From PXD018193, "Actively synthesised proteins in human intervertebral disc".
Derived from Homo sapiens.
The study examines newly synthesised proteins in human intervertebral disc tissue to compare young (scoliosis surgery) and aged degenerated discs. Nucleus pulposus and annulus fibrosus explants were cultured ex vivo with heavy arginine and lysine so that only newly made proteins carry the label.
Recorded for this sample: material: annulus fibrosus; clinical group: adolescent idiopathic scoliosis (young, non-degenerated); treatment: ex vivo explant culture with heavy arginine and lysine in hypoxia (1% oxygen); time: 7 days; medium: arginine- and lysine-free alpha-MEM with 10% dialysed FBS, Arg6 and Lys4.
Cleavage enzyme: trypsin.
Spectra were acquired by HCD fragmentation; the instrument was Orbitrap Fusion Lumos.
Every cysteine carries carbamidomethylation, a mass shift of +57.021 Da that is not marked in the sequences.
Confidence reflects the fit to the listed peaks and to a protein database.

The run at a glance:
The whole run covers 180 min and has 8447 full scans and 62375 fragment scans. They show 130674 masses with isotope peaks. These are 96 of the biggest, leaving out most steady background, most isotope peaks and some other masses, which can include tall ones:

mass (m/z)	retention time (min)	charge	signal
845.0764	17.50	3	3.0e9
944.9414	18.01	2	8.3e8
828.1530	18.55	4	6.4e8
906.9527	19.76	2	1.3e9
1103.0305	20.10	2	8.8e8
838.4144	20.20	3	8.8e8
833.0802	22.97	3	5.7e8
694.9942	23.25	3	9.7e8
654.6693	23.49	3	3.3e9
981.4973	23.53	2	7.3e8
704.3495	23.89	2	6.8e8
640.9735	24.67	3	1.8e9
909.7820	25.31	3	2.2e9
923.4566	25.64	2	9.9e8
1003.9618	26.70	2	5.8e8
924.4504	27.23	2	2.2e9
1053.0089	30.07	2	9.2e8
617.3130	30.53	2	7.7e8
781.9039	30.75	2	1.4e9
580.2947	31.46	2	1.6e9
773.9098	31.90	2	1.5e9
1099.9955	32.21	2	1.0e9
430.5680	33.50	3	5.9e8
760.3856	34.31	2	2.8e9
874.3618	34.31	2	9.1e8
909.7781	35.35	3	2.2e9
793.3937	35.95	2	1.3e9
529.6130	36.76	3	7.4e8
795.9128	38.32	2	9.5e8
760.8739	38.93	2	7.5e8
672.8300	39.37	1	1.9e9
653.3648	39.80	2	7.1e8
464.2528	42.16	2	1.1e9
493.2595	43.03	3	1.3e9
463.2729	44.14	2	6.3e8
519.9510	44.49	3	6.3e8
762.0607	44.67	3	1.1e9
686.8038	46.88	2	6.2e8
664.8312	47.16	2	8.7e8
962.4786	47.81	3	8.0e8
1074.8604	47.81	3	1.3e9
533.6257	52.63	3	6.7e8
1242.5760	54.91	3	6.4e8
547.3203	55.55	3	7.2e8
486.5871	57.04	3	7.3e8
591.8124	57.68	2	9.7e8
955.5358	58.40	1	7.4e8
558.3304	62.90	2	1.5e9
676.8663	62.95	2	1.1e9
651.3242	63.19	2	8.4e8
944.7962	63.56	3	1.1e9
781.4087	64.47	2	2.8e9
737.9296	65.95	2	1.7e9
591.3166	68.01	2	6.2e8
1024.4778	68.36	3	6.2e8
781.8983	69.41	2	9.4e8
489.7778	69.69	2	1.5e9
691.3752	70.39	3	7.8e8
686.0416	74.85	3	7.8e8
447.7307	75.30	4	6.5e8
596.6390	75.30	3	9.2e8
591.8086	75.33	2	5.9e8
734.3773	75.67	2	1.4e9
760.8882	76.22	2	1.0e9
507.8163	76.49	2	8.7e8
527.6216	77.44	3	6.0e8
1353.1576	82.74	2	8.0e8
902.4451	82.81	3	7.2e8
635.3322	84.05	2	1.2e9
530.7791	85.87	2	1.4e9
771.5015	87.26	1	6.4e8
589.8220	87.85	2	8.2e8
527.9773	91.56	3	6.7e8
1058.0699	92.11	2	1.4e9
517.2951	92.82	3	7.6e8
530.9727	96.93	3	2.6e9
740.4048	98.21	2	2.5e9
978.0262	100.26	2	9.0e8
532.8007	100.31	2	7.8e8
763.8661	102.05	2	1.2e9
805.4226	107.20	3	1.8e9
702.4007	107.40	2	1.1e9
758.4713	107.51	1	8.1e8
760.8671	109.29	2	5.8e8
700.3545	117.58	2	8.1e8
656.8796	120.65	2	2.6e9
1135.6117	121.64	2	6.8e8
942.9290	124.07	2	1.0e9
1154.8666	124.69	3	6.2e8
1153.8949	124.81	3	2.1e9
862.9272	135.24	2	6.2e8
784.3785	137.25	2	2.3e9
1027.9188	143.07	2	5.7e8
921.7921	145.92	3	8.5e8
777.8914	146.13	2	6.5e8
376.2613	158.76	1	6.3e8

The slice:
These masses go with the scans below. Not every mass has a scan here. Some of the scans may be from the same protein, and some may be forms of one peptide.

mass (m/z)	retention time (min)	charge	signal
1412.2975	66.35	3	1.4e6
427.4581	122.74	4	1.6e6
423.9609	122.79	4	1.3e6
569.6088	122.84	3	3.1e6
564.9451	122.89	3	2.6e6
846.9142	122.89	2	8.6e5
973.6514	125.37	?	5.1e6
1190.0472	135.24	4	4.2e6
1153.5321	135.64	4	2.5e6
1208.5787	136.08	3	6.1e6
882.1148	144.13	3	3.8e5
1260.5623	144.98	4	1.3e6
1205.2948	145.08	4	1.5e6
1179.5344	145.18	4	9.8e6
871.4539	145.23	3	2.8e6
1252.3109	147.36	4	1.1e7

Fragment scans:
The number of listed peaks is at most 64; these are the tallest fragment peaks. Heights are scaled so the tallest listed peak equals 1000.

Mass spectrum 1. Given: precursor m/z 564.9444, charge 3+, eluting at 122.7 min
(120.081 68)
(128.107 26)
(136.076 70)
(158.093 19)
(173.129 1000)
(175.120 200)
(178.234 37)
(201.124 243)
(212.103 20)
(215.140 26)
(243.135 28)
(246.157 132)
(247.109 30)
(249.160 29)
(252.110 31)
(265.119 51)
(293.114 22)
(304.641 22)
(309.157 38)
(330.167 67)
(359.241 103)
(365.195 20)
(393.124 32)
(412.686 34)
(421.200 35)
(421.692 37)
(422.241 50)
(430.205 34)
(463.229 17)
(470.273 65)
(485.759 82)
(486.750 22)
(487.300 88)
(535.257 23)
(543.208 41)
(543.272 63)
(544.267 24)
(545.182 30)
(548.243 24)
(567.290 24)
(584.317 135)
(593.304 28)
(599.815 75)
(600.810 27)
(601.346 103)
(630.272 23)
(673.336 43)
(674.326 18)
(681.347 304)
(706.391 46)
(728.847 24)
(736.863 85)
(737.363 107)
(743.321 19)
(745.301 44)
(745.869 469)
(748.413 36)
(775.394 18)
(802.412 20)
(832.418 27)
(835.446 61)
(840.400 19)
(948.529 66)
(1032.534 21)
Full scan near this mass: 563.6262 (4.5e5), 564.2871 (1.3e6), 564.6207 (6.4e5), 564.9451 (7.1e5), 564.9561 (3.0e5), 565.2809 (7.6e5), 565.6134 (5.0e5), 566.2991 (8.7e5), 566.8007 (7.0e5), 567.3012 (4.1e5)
Annotation: 173.129 is a2, 201.124 is b2, 175.120 is y1, 584.317 is y5-17, 246.157 is y2, 601.346 is y5, 359.241 is y3, 487.300 is y4, 136.076 is Imm-Y, 120.081 is Imm-F, 330.167 is b3, 948.529 is y8, 470.273 is y4-17, 835.446 is y7, 265.119 is int. EY-28, 745.301 is b6, 673.336 is y11-18^2, 748.413 is y6, 545.182 is int. EYLD(al), 243.135 is int. LE, 215.140 is int. LE-28, 535.257 is y9-18^2, 293.114 is int. EY, 158.093 is y1-17
Candidates, best first:
  SLEYLDLSFNQIAR and an aluminium ion in place of three protons (+23.958 Da), position not fixed by the fragments, good, 90%

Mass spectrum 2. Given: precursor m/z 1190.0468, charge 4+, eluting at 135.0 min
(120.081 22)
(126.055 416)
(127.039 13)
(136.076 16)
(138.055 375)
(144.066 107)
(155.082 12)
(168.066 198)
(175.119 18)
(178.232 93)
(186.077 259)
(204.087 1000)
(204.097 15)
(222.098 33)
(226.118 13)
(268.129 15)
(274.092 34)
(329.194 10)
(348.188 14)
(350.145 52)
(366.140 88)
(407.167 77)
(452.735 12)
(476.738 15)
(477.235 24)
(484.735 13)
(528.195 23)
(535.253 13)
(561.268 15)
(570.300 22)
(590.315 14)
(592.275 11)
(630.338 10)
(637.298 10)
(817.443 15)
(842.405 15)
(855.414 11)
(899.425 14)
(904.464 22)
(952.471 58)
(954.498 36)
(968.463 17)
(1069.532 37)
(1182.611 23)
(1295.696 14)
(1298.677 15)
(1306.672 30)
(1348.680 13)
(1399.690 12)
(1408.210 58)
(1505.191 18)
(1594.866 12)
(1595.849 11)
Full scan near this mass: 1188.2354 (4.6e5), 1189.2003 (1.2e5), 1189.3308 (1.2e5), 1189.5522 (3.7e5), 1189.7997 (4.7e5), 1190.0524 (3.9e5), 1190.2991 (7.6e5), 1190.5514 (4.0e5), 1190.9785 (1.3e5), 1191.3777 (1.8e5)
Annotation: 204.087 is ox HexNAc, 138.055 is ox HexNAc fragment, 186.077 is ox HexNAc-H2O, 168.066 is ox HexNAc-2H2O, 144.066 is ox HexNAc fragment, 366.140 is ox HexHexNAc, 1408.210 is Y1^2, 1069.532 is y9, 954.498 is y8, 1306.672 is Y0^2, 477.235 is y4, 528.195 is ox Hex2HexNAc, 1182.611 is y10, 120.081 is Imm-F, 561.268 is b5, 817.443 is y7, 1295.696 is y11, 590.315 is y5, 348.188 is y3, 1594.866 is y13
Candidates, best first:
  AFENVTDLQWLILDHNLLENSK with an N-glycan of about 2143 Da, composition not settled, taking the precursor as the M+2 isotope peak, good, 90%

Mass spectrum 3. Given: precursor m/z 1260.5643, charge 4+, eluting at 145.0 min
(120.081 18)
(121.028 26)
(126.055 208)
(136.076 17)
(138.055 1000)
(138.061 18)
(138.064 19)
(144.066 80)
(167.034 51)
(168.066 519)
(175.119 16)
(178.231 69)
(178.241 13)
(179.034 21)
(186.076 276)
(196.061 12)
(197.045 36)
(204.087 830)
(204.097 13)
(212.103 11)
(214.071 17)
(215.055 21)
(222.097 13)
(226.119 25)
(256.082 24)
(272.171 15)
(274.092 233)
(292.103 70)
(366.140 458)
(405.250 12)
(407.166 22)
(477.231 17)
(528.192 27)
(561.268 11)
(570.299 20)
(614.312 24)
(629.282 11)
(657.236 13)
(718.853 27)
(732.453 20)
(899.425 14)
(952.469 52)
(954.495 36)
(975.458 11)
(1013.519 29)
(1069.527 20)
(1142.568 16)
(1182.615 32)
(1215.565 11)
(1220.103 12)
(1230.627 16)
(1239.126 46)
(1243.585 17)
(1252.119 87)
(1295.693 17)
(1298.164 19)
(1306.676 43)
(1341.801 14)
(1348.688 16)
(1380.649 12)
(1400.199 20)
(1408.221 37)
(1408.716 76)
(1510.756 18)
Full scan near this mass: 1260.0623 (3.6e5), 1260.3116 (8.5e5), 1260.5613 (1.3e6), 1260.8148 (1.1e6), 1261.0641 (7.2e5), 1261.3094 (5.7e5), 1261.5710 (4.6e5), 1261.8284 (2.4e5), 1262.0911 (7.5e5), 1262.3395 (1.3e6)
Annotation: 138.055 is ox HexNAc fragment, 204.087 is ox HexNAc, 168.066 is ox HexNAc-2H2O, 366.140 is ox HexHexNAc, 186.076 is ox HexNAc-H2O, 144.066 is ox HexNAc fragment, 1408.716 is Y1^2 M+1, 1306.676 is Y0^2, 1408.221 is Y1^2, 954.495 is y8, 1182.615 is y10, 528.192 is ox Hex2HexNAc, 1069.527 is y9, 120.081 is Imm-F, 477.231 is y4, 1295.693 is y11, 561.268 is b5
Candidates, best first:
  AFENVTDLQWLILDHNLLENSK plus an N-glycan near 2426 Da; its composition is open, taking the precursor as the M+1 isotope peak, good, 90%

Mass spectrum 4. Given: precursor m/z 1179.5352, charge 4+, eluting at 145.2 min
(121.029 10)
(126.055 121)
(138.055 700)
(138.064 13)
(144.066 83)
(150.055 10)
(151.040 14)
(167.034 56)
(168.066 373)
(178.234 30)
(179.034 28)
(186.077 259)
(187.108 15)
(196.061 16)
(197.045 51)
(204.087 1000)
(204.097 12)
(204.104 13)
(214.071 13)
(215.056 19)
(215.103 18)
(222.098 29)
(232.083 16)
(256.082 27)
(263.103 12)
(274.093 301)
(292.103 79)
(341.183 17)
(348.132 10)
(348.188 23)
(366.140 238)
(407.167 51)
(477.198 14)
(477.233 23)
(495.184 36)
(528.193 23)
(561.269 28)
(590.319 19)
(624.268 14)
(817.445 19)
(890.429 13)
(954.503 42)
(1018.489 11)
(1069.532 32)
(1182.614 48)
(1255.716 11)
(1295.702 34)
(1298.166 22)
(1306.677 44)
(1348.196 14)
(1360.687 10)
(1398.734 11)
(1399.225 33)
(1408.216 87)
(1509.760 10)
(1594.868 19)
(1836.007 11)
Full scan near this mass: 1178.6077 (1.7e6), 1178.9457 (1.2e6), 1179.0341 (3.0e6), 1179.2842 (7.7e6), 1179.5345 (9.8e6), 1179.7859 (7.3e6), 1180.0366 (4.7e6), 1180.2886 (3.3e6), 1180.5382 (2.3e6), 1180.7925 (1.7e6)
Annotation: 204.087 is ox HexNAc, 138.055 is ox HexNAc fragment, 168.066 is ox HexNAc-2H2O, 186.077 is ox HexNAc-H2O, 366.140 is ox HexHexNAc, 1408.216 is Y1^2, 144.066 is ox HexNAc fragment, 1182.614 is y10, 1306.677 is Y0^2, 954.503 is y8, 1295.702 is y11, 1069.532 is y9, 561.269 is b5, 477.233 is y4, 348.188 is y3, 528.193 is ox Hex2HexNAc, 590.319 is y5, 1594.868 is y13, 817.445 is y7, 890.429 is b8, 1836.007 is y15, 1018.489 is b9, 1509.760 is Y2^2
Candidates, best first:
  AFENVTDLQWLILDHNLLENSK plus an N-glycan near 2102 Da; its composition is open, taking the precursor as the M+1 isotope peak, good, 90%

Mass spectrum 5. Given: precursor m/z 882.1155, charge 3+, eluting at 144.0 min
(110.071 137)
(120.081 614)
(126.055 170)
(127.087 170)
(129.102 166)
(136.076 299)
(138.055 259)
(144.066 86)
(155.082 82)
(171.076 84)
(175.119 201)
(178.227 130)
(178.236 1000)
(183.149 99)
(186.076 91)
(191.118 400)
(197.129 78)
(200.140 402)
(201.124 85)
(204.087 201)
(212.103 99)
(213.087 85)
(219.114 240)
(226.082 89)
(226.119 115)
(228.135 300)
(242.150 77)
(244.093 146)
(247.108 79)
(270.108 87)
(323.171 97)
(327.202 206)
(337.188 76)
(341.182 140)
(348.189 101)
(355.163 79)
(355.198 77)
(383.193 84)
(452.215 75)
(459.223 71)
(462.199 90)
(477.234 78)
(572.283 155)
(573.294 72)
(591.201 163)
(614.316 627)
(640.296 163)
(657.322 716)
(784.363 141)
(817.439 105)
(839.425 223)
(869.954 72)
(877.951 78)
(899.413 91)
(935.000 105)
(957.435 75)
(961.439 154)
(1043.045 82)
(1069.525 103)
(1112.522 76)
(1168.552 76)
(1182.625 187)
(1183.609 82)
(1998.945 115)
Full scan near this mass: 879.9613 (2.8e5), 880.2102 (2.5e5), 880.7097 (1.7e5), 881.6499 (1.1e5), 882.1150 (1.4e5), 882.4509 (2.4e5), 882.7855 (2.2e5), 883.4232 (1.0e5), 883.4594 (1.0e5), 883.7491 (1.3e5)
Annotation: 120.081 is Imm-F, 191.118 is a2, 219.114 is b2, 1182.625 is y10, 129.102 is y1-18, 110.071 is Imm-H, 817.439 is y7, 1069.525 is y9, 348.189 is y3, 462.199 is b4, 477.234 is y4, 877.951 is y14^2, 573.294 is y5-17, 459.223 is y4-18
Candidates, best first:
  AFENVTDLQW(diox)LILDHNLLENSK, speculative, 35%
  another sequence or form, fair, 65%

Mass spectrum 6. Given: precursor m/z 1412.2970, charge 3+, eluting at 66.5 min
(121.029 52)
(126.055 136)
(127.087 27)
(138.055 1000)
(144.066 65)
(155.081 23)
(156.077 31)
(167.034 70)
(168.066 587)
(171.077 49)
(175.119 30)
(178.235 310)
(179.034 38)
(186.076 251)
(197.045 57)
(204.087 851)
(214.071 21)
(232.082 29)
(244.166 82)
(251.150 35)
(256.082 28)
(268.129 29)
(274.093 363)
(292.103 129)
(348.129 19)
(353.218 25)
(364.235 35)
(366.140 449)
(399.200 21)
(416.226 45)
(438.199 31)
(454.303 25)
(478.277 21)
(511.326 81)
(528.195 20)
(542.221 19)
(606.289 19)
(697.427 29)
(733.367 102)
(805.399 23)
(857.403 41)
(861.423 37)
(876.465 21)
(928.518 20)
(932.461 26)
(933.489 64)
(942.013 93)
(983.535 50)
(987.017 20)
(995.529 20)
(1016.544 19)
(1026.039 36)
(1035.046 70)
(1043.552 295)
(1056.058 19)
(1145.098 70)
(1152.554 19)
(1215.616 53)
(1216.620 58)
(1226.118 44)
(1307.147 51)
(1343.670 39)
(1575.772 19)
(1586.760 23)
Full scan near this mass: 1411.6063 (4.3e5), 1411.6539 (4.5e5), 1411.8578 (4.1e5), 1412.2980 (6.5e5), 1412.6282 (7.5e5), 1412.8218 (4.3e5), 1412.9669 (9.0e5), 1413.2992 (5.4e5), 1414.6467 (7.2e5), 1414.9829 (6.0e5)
Annotation: 138.055 is ox HexNAc fragment, 204.087 is ox HexNAc, 168.066 is ox HexNAc-2H2O, 366.140 is ox HexHexNAc, 274.093 is ox NeuAc-H2O, 1043.552 is Y1^2, 186.076 is ox HexNAc-H2O, 292.103 is ox NeuAc, 942.013 is Y0^2, 244.166 is y2, 511.326 is y5, 1145.098 is Y2^2, 144.066 is ox HexNAc fragment, 1307.147 is Y4^2, 1226.118 is Y3^2, 251.150 is b2, 364.235 is b3, 697.427 is y7, 127.087 is int. GP-28, 454.303 is y4, 155.081 is int. GP, 478.277 is b4, 876.465 is y16-18^2, 528.195 is ox Hex2HexNAc
Candidates, best first:
  LHINHNNLTESVGPLPK carrying about 2352 Da of N-glycan of unsettled composition, good, 90%

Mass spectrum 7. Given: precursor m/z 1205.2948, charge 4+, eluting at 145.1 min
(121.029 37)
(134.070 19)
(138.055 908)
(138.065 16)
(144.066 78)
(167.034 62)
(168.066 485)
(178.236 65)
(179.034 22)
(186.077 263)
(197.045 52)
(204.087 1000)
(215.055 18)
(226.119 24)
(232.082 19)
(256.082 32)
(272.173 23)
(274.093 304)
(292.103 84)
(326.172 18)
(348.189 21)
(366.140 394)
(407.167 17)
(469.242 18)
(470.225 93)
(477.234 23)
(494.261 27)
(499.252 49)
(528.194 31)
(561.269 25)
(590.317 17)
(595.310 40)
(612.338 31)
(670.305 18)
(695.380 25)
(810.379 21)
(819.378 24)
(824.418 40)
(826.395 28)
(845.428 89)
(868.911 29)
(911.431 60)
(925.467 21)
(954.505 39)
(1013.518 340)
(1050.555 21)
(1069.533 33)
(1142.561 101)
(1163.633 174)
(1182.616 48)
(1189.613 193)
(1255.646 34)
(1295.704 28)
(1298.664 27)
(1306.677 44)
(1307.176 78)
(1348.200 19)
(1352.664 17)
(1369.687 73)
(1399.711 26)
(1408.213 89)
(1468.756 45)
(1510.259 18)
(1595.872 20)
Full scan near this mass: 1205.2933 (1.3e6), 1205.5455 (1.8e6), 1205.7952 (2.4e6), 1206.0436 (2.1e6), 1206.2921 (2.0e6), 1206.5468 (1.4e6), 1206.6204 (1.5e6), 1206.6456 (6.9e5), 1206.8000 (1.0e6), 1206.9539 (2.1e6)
Annotation: 204.087 is ox HexNAc, 138.055 is ox HexNAc fragment, 168.066 is ox HexNAc-2H2O, 366.140 is ox HexHexNAc, 274.093 is ox NeuAc-H2O, 186.077 is ox HexNAc-H2O, 1408.213 is Y1^2, 292.103 is ox NeuAc, 1307.176 is Y0^2 M+1, 144.066 is ox HexNAc fragment, 1182.616 is y10, 1306.677 is Y0^2, 954.505 is y8, 1069.533 is y9, 528.194 is ox Hex2HexNAc, 1295.704 is y11, 561.269 is b5, 477.234 is y4, 348.189 is y3, 469.242 is y8-17^2, 590.317 is y5
Candidates, best first:
  AFENVTDLQWLILDHNLLENSK carrying about 2206 Da of N-glycan of unsettled composition, good, 90%

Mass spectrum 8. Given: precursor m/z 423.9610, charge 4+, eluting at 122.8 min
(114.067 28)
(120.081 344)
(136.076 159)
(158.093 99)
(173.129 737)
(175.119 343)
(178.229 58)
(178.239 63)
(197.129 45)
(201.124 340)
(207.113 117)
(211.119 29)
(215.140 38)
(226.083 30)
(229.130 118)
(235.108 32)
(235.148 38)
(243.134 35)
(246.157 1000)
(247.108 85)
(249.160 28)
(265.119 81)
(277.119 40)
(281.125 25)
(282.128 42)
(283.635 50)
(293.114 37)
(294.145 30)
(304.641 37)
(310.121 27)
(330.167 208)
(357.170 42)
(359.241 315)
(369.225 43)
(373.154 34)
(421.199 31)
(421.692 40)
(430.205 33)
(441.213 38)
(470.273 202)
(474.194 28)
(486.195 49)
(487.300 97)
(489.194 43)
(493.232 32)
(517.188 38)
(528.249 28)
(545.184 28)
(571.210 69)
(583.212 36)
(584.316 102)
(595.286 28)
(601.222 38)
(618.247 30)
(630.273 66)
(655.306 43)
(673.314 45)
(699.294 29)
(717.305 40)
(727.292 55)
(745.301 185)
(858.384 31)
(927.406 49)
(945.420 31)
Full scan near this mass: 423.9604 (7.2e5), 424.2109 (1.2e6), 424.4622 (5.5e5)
Same neutral mass as scan 1, in a different charge state and at about the same time. A modification may sit on another residue here, which would move the fragments between the two sites. The peaks in common include scan 1's b2, b6, y1, y2, y3 and y4.
Annotation: 246.157 is y2, 173.129 is a2, 120.081 is Imm-F, 175.119 is y1, 201.124 is b2, 359.241 is y3, 470.273 is y4-17, 745.301 is b6, 136.076 is Imm-Y, 229.130 is y2-17, 207.113 is int. SF-28, 584.316 is y5-17, 158.093 is y1-17, 487.300 is y4, 630.273 is b5, 727.292 is b6-18, 927.406 is b8-18, 489.194 is a4, 717.305 is a6, 517.188 is b4, 235.108 is int. SF, 945.420 is b8, 858.384 is b7, 545.184 is int. E(al)YLD
Candidates, best first:
  SLEYLDLSFNQIAR + an aluminium ion in place of three protons (+23.958 Da) (site open), good, 90%

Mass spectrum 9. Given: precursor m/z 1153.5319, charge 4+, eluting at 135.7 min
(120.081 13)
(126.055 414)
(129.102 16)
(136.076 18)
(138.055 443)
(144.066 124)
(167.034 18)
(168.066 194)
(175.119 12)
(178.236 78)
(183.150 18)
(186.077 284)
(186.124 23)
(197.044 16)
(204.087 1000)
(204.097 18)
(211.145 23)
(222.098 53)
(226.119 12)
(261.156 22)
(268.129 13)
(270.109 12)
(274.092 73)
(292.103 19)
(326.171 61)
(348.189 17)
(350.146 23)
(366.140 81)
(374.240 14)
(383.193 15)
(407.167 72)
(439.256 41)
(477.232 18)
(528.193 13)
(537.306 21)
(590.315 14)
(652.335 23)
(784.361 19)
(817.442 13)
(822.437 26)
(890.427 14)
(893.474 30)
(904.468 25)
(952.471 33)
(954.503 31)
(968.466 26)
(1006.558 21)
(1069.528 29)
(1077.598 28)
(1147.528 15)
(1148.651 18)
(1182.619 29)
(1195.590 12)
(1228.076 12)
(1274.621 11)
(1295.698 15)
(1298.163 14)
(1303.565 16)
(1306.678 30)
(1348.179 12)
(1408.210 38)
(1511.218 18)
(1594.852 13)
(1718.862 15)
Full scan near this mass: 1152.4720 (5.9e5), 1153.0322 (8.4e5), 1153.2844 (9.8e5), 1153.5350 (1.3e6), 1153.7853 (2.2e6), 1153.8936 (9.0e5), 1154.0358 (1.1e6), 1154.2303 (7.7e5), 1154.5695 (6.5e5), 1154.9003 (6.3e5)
Annotation: 204.087 is ox HexNAc, 138.055 is ox HexNAc fragment, 186.077 is ox HexNAc-H2O, 168.066 is ox HexNAc-2H2O, 144.066 is ox HexNAc fragment, 366.140 is ox HexHexNAc, 1408.210 is Y1^2, 954.503 is y8, 1306.678 is Y0^2, 1182.619 is y10, 1069.528 is y9, 477.232 is y4, 348.189 is y3, 129.102 is y1-18, 1295.698 is y11, 890.427 is b8, 590.315 is y5, 1594.852 is y13, 120.081 is Imm-F, 817.442 is y7, 528.193 is ox Hex2HexNAc
Candidates, best first:
  AFENVTDLQWLILDHNLLENSK plus an N-glycan near 1997 Da; its composition is open, taking the precursor as the M+2 isotope peak, good, 90%

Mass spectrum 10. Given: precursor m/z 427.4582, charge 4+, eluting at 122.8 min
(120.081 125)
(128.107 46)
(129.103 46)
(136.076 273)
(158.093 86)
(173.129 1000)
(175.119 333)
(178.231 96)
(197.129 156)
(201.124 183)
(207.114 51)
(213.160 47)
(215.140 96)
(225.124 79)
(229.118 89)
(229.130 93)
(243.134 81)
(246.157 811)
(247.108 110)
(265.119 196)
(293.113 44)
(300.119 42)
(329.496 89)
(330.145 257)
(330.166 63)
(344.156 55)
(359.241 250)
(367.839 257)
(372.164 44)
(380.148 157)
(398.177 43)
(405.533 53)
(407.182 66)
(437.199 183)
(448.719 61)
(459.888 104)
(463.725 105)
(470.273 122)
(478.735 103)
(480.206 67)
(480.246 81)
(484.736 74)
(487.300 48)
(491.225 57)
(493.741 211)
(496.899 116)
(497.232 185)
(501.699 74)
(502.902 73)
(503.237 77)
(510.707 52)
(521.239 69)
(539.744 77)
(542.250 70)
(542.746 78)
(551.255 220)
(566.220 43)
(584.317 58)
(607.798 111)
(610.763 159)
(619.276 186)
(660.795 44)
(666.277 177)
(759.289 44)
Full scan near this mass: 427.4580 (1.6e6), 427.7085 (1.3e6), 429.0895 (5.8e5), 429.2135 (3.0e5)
Against scan 8, this peptide measures about 13.99 Da heavier. Shared peaks include scan 8's b2, y1, y2, y3 and y4. Moved by the same mass: that scan's b6 to 759.289.
Annotation: 173.129 is a2, 246.157 is y2, 175.119 is y1, 136.076 is Imm-Y, 359.241 is y3, 551.255 is y9^2, 265.119 is int. EY-28, 201.124 is b2, 380.148 is int. LD(ca)L, 120.081 is Imm-F, 470.273 is y4-17, 607.798 is y10^2, 215.140 is int. LE-28, 229.130 is y2-17, 158.093 is y1-17, 243.134 is int. LE, 225.124 is int. LE-18, 542.746 is y9-17^2, 542.250 is y9-18^2, 330.166 is b3, 584.317 is y5-17, 487.300 is y4, 759.289 is b6, 293.113 is int. EY
Candidates, best first:
  SLEYLDLSFNQIAR and a calcium ion in place of two protons (+37.947 Da), position not fixed by the fragments, good, 90%

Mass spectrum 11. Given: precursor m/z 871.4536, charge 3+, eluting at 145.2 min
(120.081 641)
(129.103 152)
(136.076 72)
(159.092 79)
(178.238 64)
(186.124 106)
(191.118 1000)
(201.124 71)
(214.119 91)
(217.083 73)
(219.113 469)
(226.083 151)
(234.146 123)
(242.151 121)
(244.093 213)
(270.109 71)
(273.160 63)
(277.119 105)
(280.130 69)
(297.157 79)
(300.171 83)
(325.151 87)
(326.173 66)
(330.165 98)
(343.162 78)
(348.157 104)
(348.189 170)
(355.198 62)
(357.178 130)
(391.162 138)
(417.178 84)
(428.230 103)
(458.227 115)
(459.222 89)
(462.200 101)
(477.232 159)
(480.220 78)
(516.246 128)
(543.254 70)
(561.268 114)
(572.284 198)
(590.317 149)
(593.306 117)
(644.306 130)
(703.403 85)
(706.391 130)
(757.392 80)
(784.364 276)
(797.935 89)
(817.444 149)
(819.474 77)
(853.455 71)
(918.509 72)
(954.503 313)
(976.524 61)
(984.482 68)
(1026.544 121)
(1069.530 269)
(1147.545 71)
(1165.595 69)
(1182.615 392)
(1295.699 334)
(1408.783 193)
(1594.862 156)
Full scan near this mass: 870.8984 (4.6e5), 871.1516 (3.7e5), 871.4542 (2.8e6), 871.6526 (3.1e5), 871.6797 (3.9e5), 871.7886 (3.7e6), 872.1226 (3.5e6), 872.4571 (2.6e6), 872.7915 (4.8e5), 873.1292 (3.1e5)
Annotation: 191.118 is a2, 120.081 is Imm-F, 219.113 is b2, 1182.615 is y10, 1295.699 is y11, 954.503 is y8, 1069.530 is y9, 244.093 is int. EN, 1408.783 is y12, 348.189 is y3, 477.232 is y4, 1594.862 is y13, 129.103 is y1-18, 226.083 is int. EN-18, 817.444 is y7, 590.317 is y5, 391.162 is int. FEN, 357.178 is int. DLQ, 644.306 is b6-18, 234.146 is y2, 1026.544 is y17^2, 242.151 is int. LQ, 458.227 is int. TDLQ, 561.268 is b5, 186.124 is int. NV-28, 277.119 is int. FE, 348.157 is b3, 428.230 is int. LQW, 462.200 is b4, 330.165 is int. TDL, 214.119 is int. NV, 797.935 is y13^2, 459.222 is y4-18, 325.151 is int. ENV-18, 703.403 is y6, 300.171 is int. WL, 159.092 is Imm-W, 480.220 is int. LDHN, 343.162 is int. ENV, 217.083 is int. TD, 918.509 is y15^2, 853.455 is y14-17^2, 201.124 is int. VT, 543.254 is b5-18, 1165.595 is y10-17
Candidates, best first:
  AFENVTDLQWLILDHNLLENSK, firm, 99%

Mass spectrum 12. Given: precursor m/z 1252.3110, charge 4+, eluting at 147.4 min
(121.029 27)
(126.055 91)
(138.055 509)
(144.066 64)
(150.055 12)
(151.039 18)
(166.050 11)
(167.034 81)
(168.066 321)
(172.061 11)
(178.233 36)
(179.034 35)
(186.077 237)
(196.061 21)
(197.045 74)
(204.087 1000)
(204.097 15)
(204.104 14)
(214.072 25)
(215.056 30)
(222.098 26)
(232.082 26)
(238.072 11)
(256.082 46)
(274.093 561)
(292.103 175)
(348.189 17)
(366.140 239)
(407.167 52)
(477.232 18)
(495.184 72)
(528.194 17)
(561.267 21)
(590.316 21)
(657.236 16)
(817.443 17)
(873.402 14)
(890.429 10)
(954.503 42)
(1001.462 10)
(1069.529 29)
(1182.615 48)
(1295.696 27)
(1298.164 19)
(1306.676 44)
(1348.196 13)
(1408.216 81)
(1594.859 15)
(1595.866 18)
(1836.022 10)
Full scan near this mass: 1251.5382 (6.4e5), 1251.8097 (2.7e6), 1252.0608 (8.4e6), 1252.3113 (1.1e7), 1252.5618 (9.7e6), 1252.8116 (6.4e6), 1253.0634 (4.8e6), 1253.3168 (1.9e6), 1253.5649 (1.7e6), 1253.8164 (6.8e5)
Annotation: 204.087 is ox HexNAc, 138.055 is ox HexNAc fragment, 168.066 is ox HexNAc-2H2O, 366.140 is ox HexHexNAc, 186.077 is ox HexNAc-H2O, 1408.216 is Y1^2, 144.066 is ox HexNAc fragment, 1182.615 is y10, 1306.676 is Y0^2, 954.503 is y8, 1069.529 is y9, 1295.696 is y11, 561.267 is b5, 590.316 is y5, 1595.866 is y13 M+1, 477.232 is y4, 348.189 is y3, 528.194 is ox Hex2HexNAc, 817.443 is y7, 1594.859 is y13, 873.402 is b8-17, 890.429 is b8, 1001.462 is b9-17, 1836.022 is y15
Candidates, best first:
  AFENVTDLQWLILDHNLLENSK plus an N-glycan near 2394 Da; its composition is open, good, 90%

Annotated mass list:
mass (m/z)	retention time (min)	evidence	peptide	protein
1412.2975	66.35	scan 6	LHINHNNLTESVGPLPK with an N-glycan of about 2352 Da, composition not settled	LUM
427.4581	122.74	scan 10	SLEYLDLSFNQIAR with a calcium ion in place of two protons (+37.947 Da); the site is not settled	LUM
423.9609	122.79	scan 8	SLEYLDLSFNQIAR + an aluminium ion in place of three protons (+23.958 Da) (site open)	LUM
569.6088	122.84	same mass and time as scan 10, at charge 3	SLEYLDLSFNQIAR with a calcium ion in place of two protons (+37.947 Da) (unlocalised)	LUM
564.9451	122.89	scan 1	SLEYLDLSFNQIAR plus an aluminium ion in place of three protons (+23.958 Da), site not determined	LUM
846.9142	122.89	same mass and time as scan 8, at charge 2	SLEYLDLSFNQIAR + an aluminium ion in place of three protons (+23.958 Da) (site open)	LUM
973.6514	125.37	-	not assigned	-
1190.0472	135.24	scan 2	AFENVTDLQWLILDHNLLENSK plus an N-glycan near 2143 Da; its composition is open, taking the precursor as the M+2 isotope peak	LUM
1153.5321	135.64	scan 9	AFENVTDLQWLILDHNLLENSK plus an N-glycan near 1997 Da; its composition is open, taking the precursor as the M+2 isotope peak	LUM
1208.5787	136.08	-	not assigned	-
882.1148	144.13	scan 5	AFENVTDLQW(diox)LILDHNLLENSK (only a guess)	LUM, if the peptide is right
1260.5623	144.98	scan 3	AFENVTDLQWLILDHNLLENSK plus an N-glycan near 2426 Da; its composition is open, taking the precursor as the M+1 isotope peak	LUM
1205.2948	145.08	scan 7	AFENVTDLQWLILDHNLLENSK plus an N-glycan near 2206 Da; its composition is open	LUM
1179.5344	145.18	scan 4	AFENVTDLQWLILDHNLLENSK carrying about 2102 Da of N-glycan of unsettled composition, taking the precursor as the M+1 isotope peak	LUM
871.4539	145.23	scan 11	AFENVTDLQWLILDHNLLENSK	LUM
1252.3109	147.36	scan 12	AFENVTDLQWLILDHNLLENSK plus an N-glycan near 2394 Da; its composition is open	LUM

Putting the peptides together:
- Scans 1, 2, 3, 4, 6, 7, 8, 9, 10, 11 and 12: 3 peptides of Lumican (LUM, P51884). These scans cover residues 85-106, 121-137 and 185-198 of its 338 residues. Scan 5 may belong here too.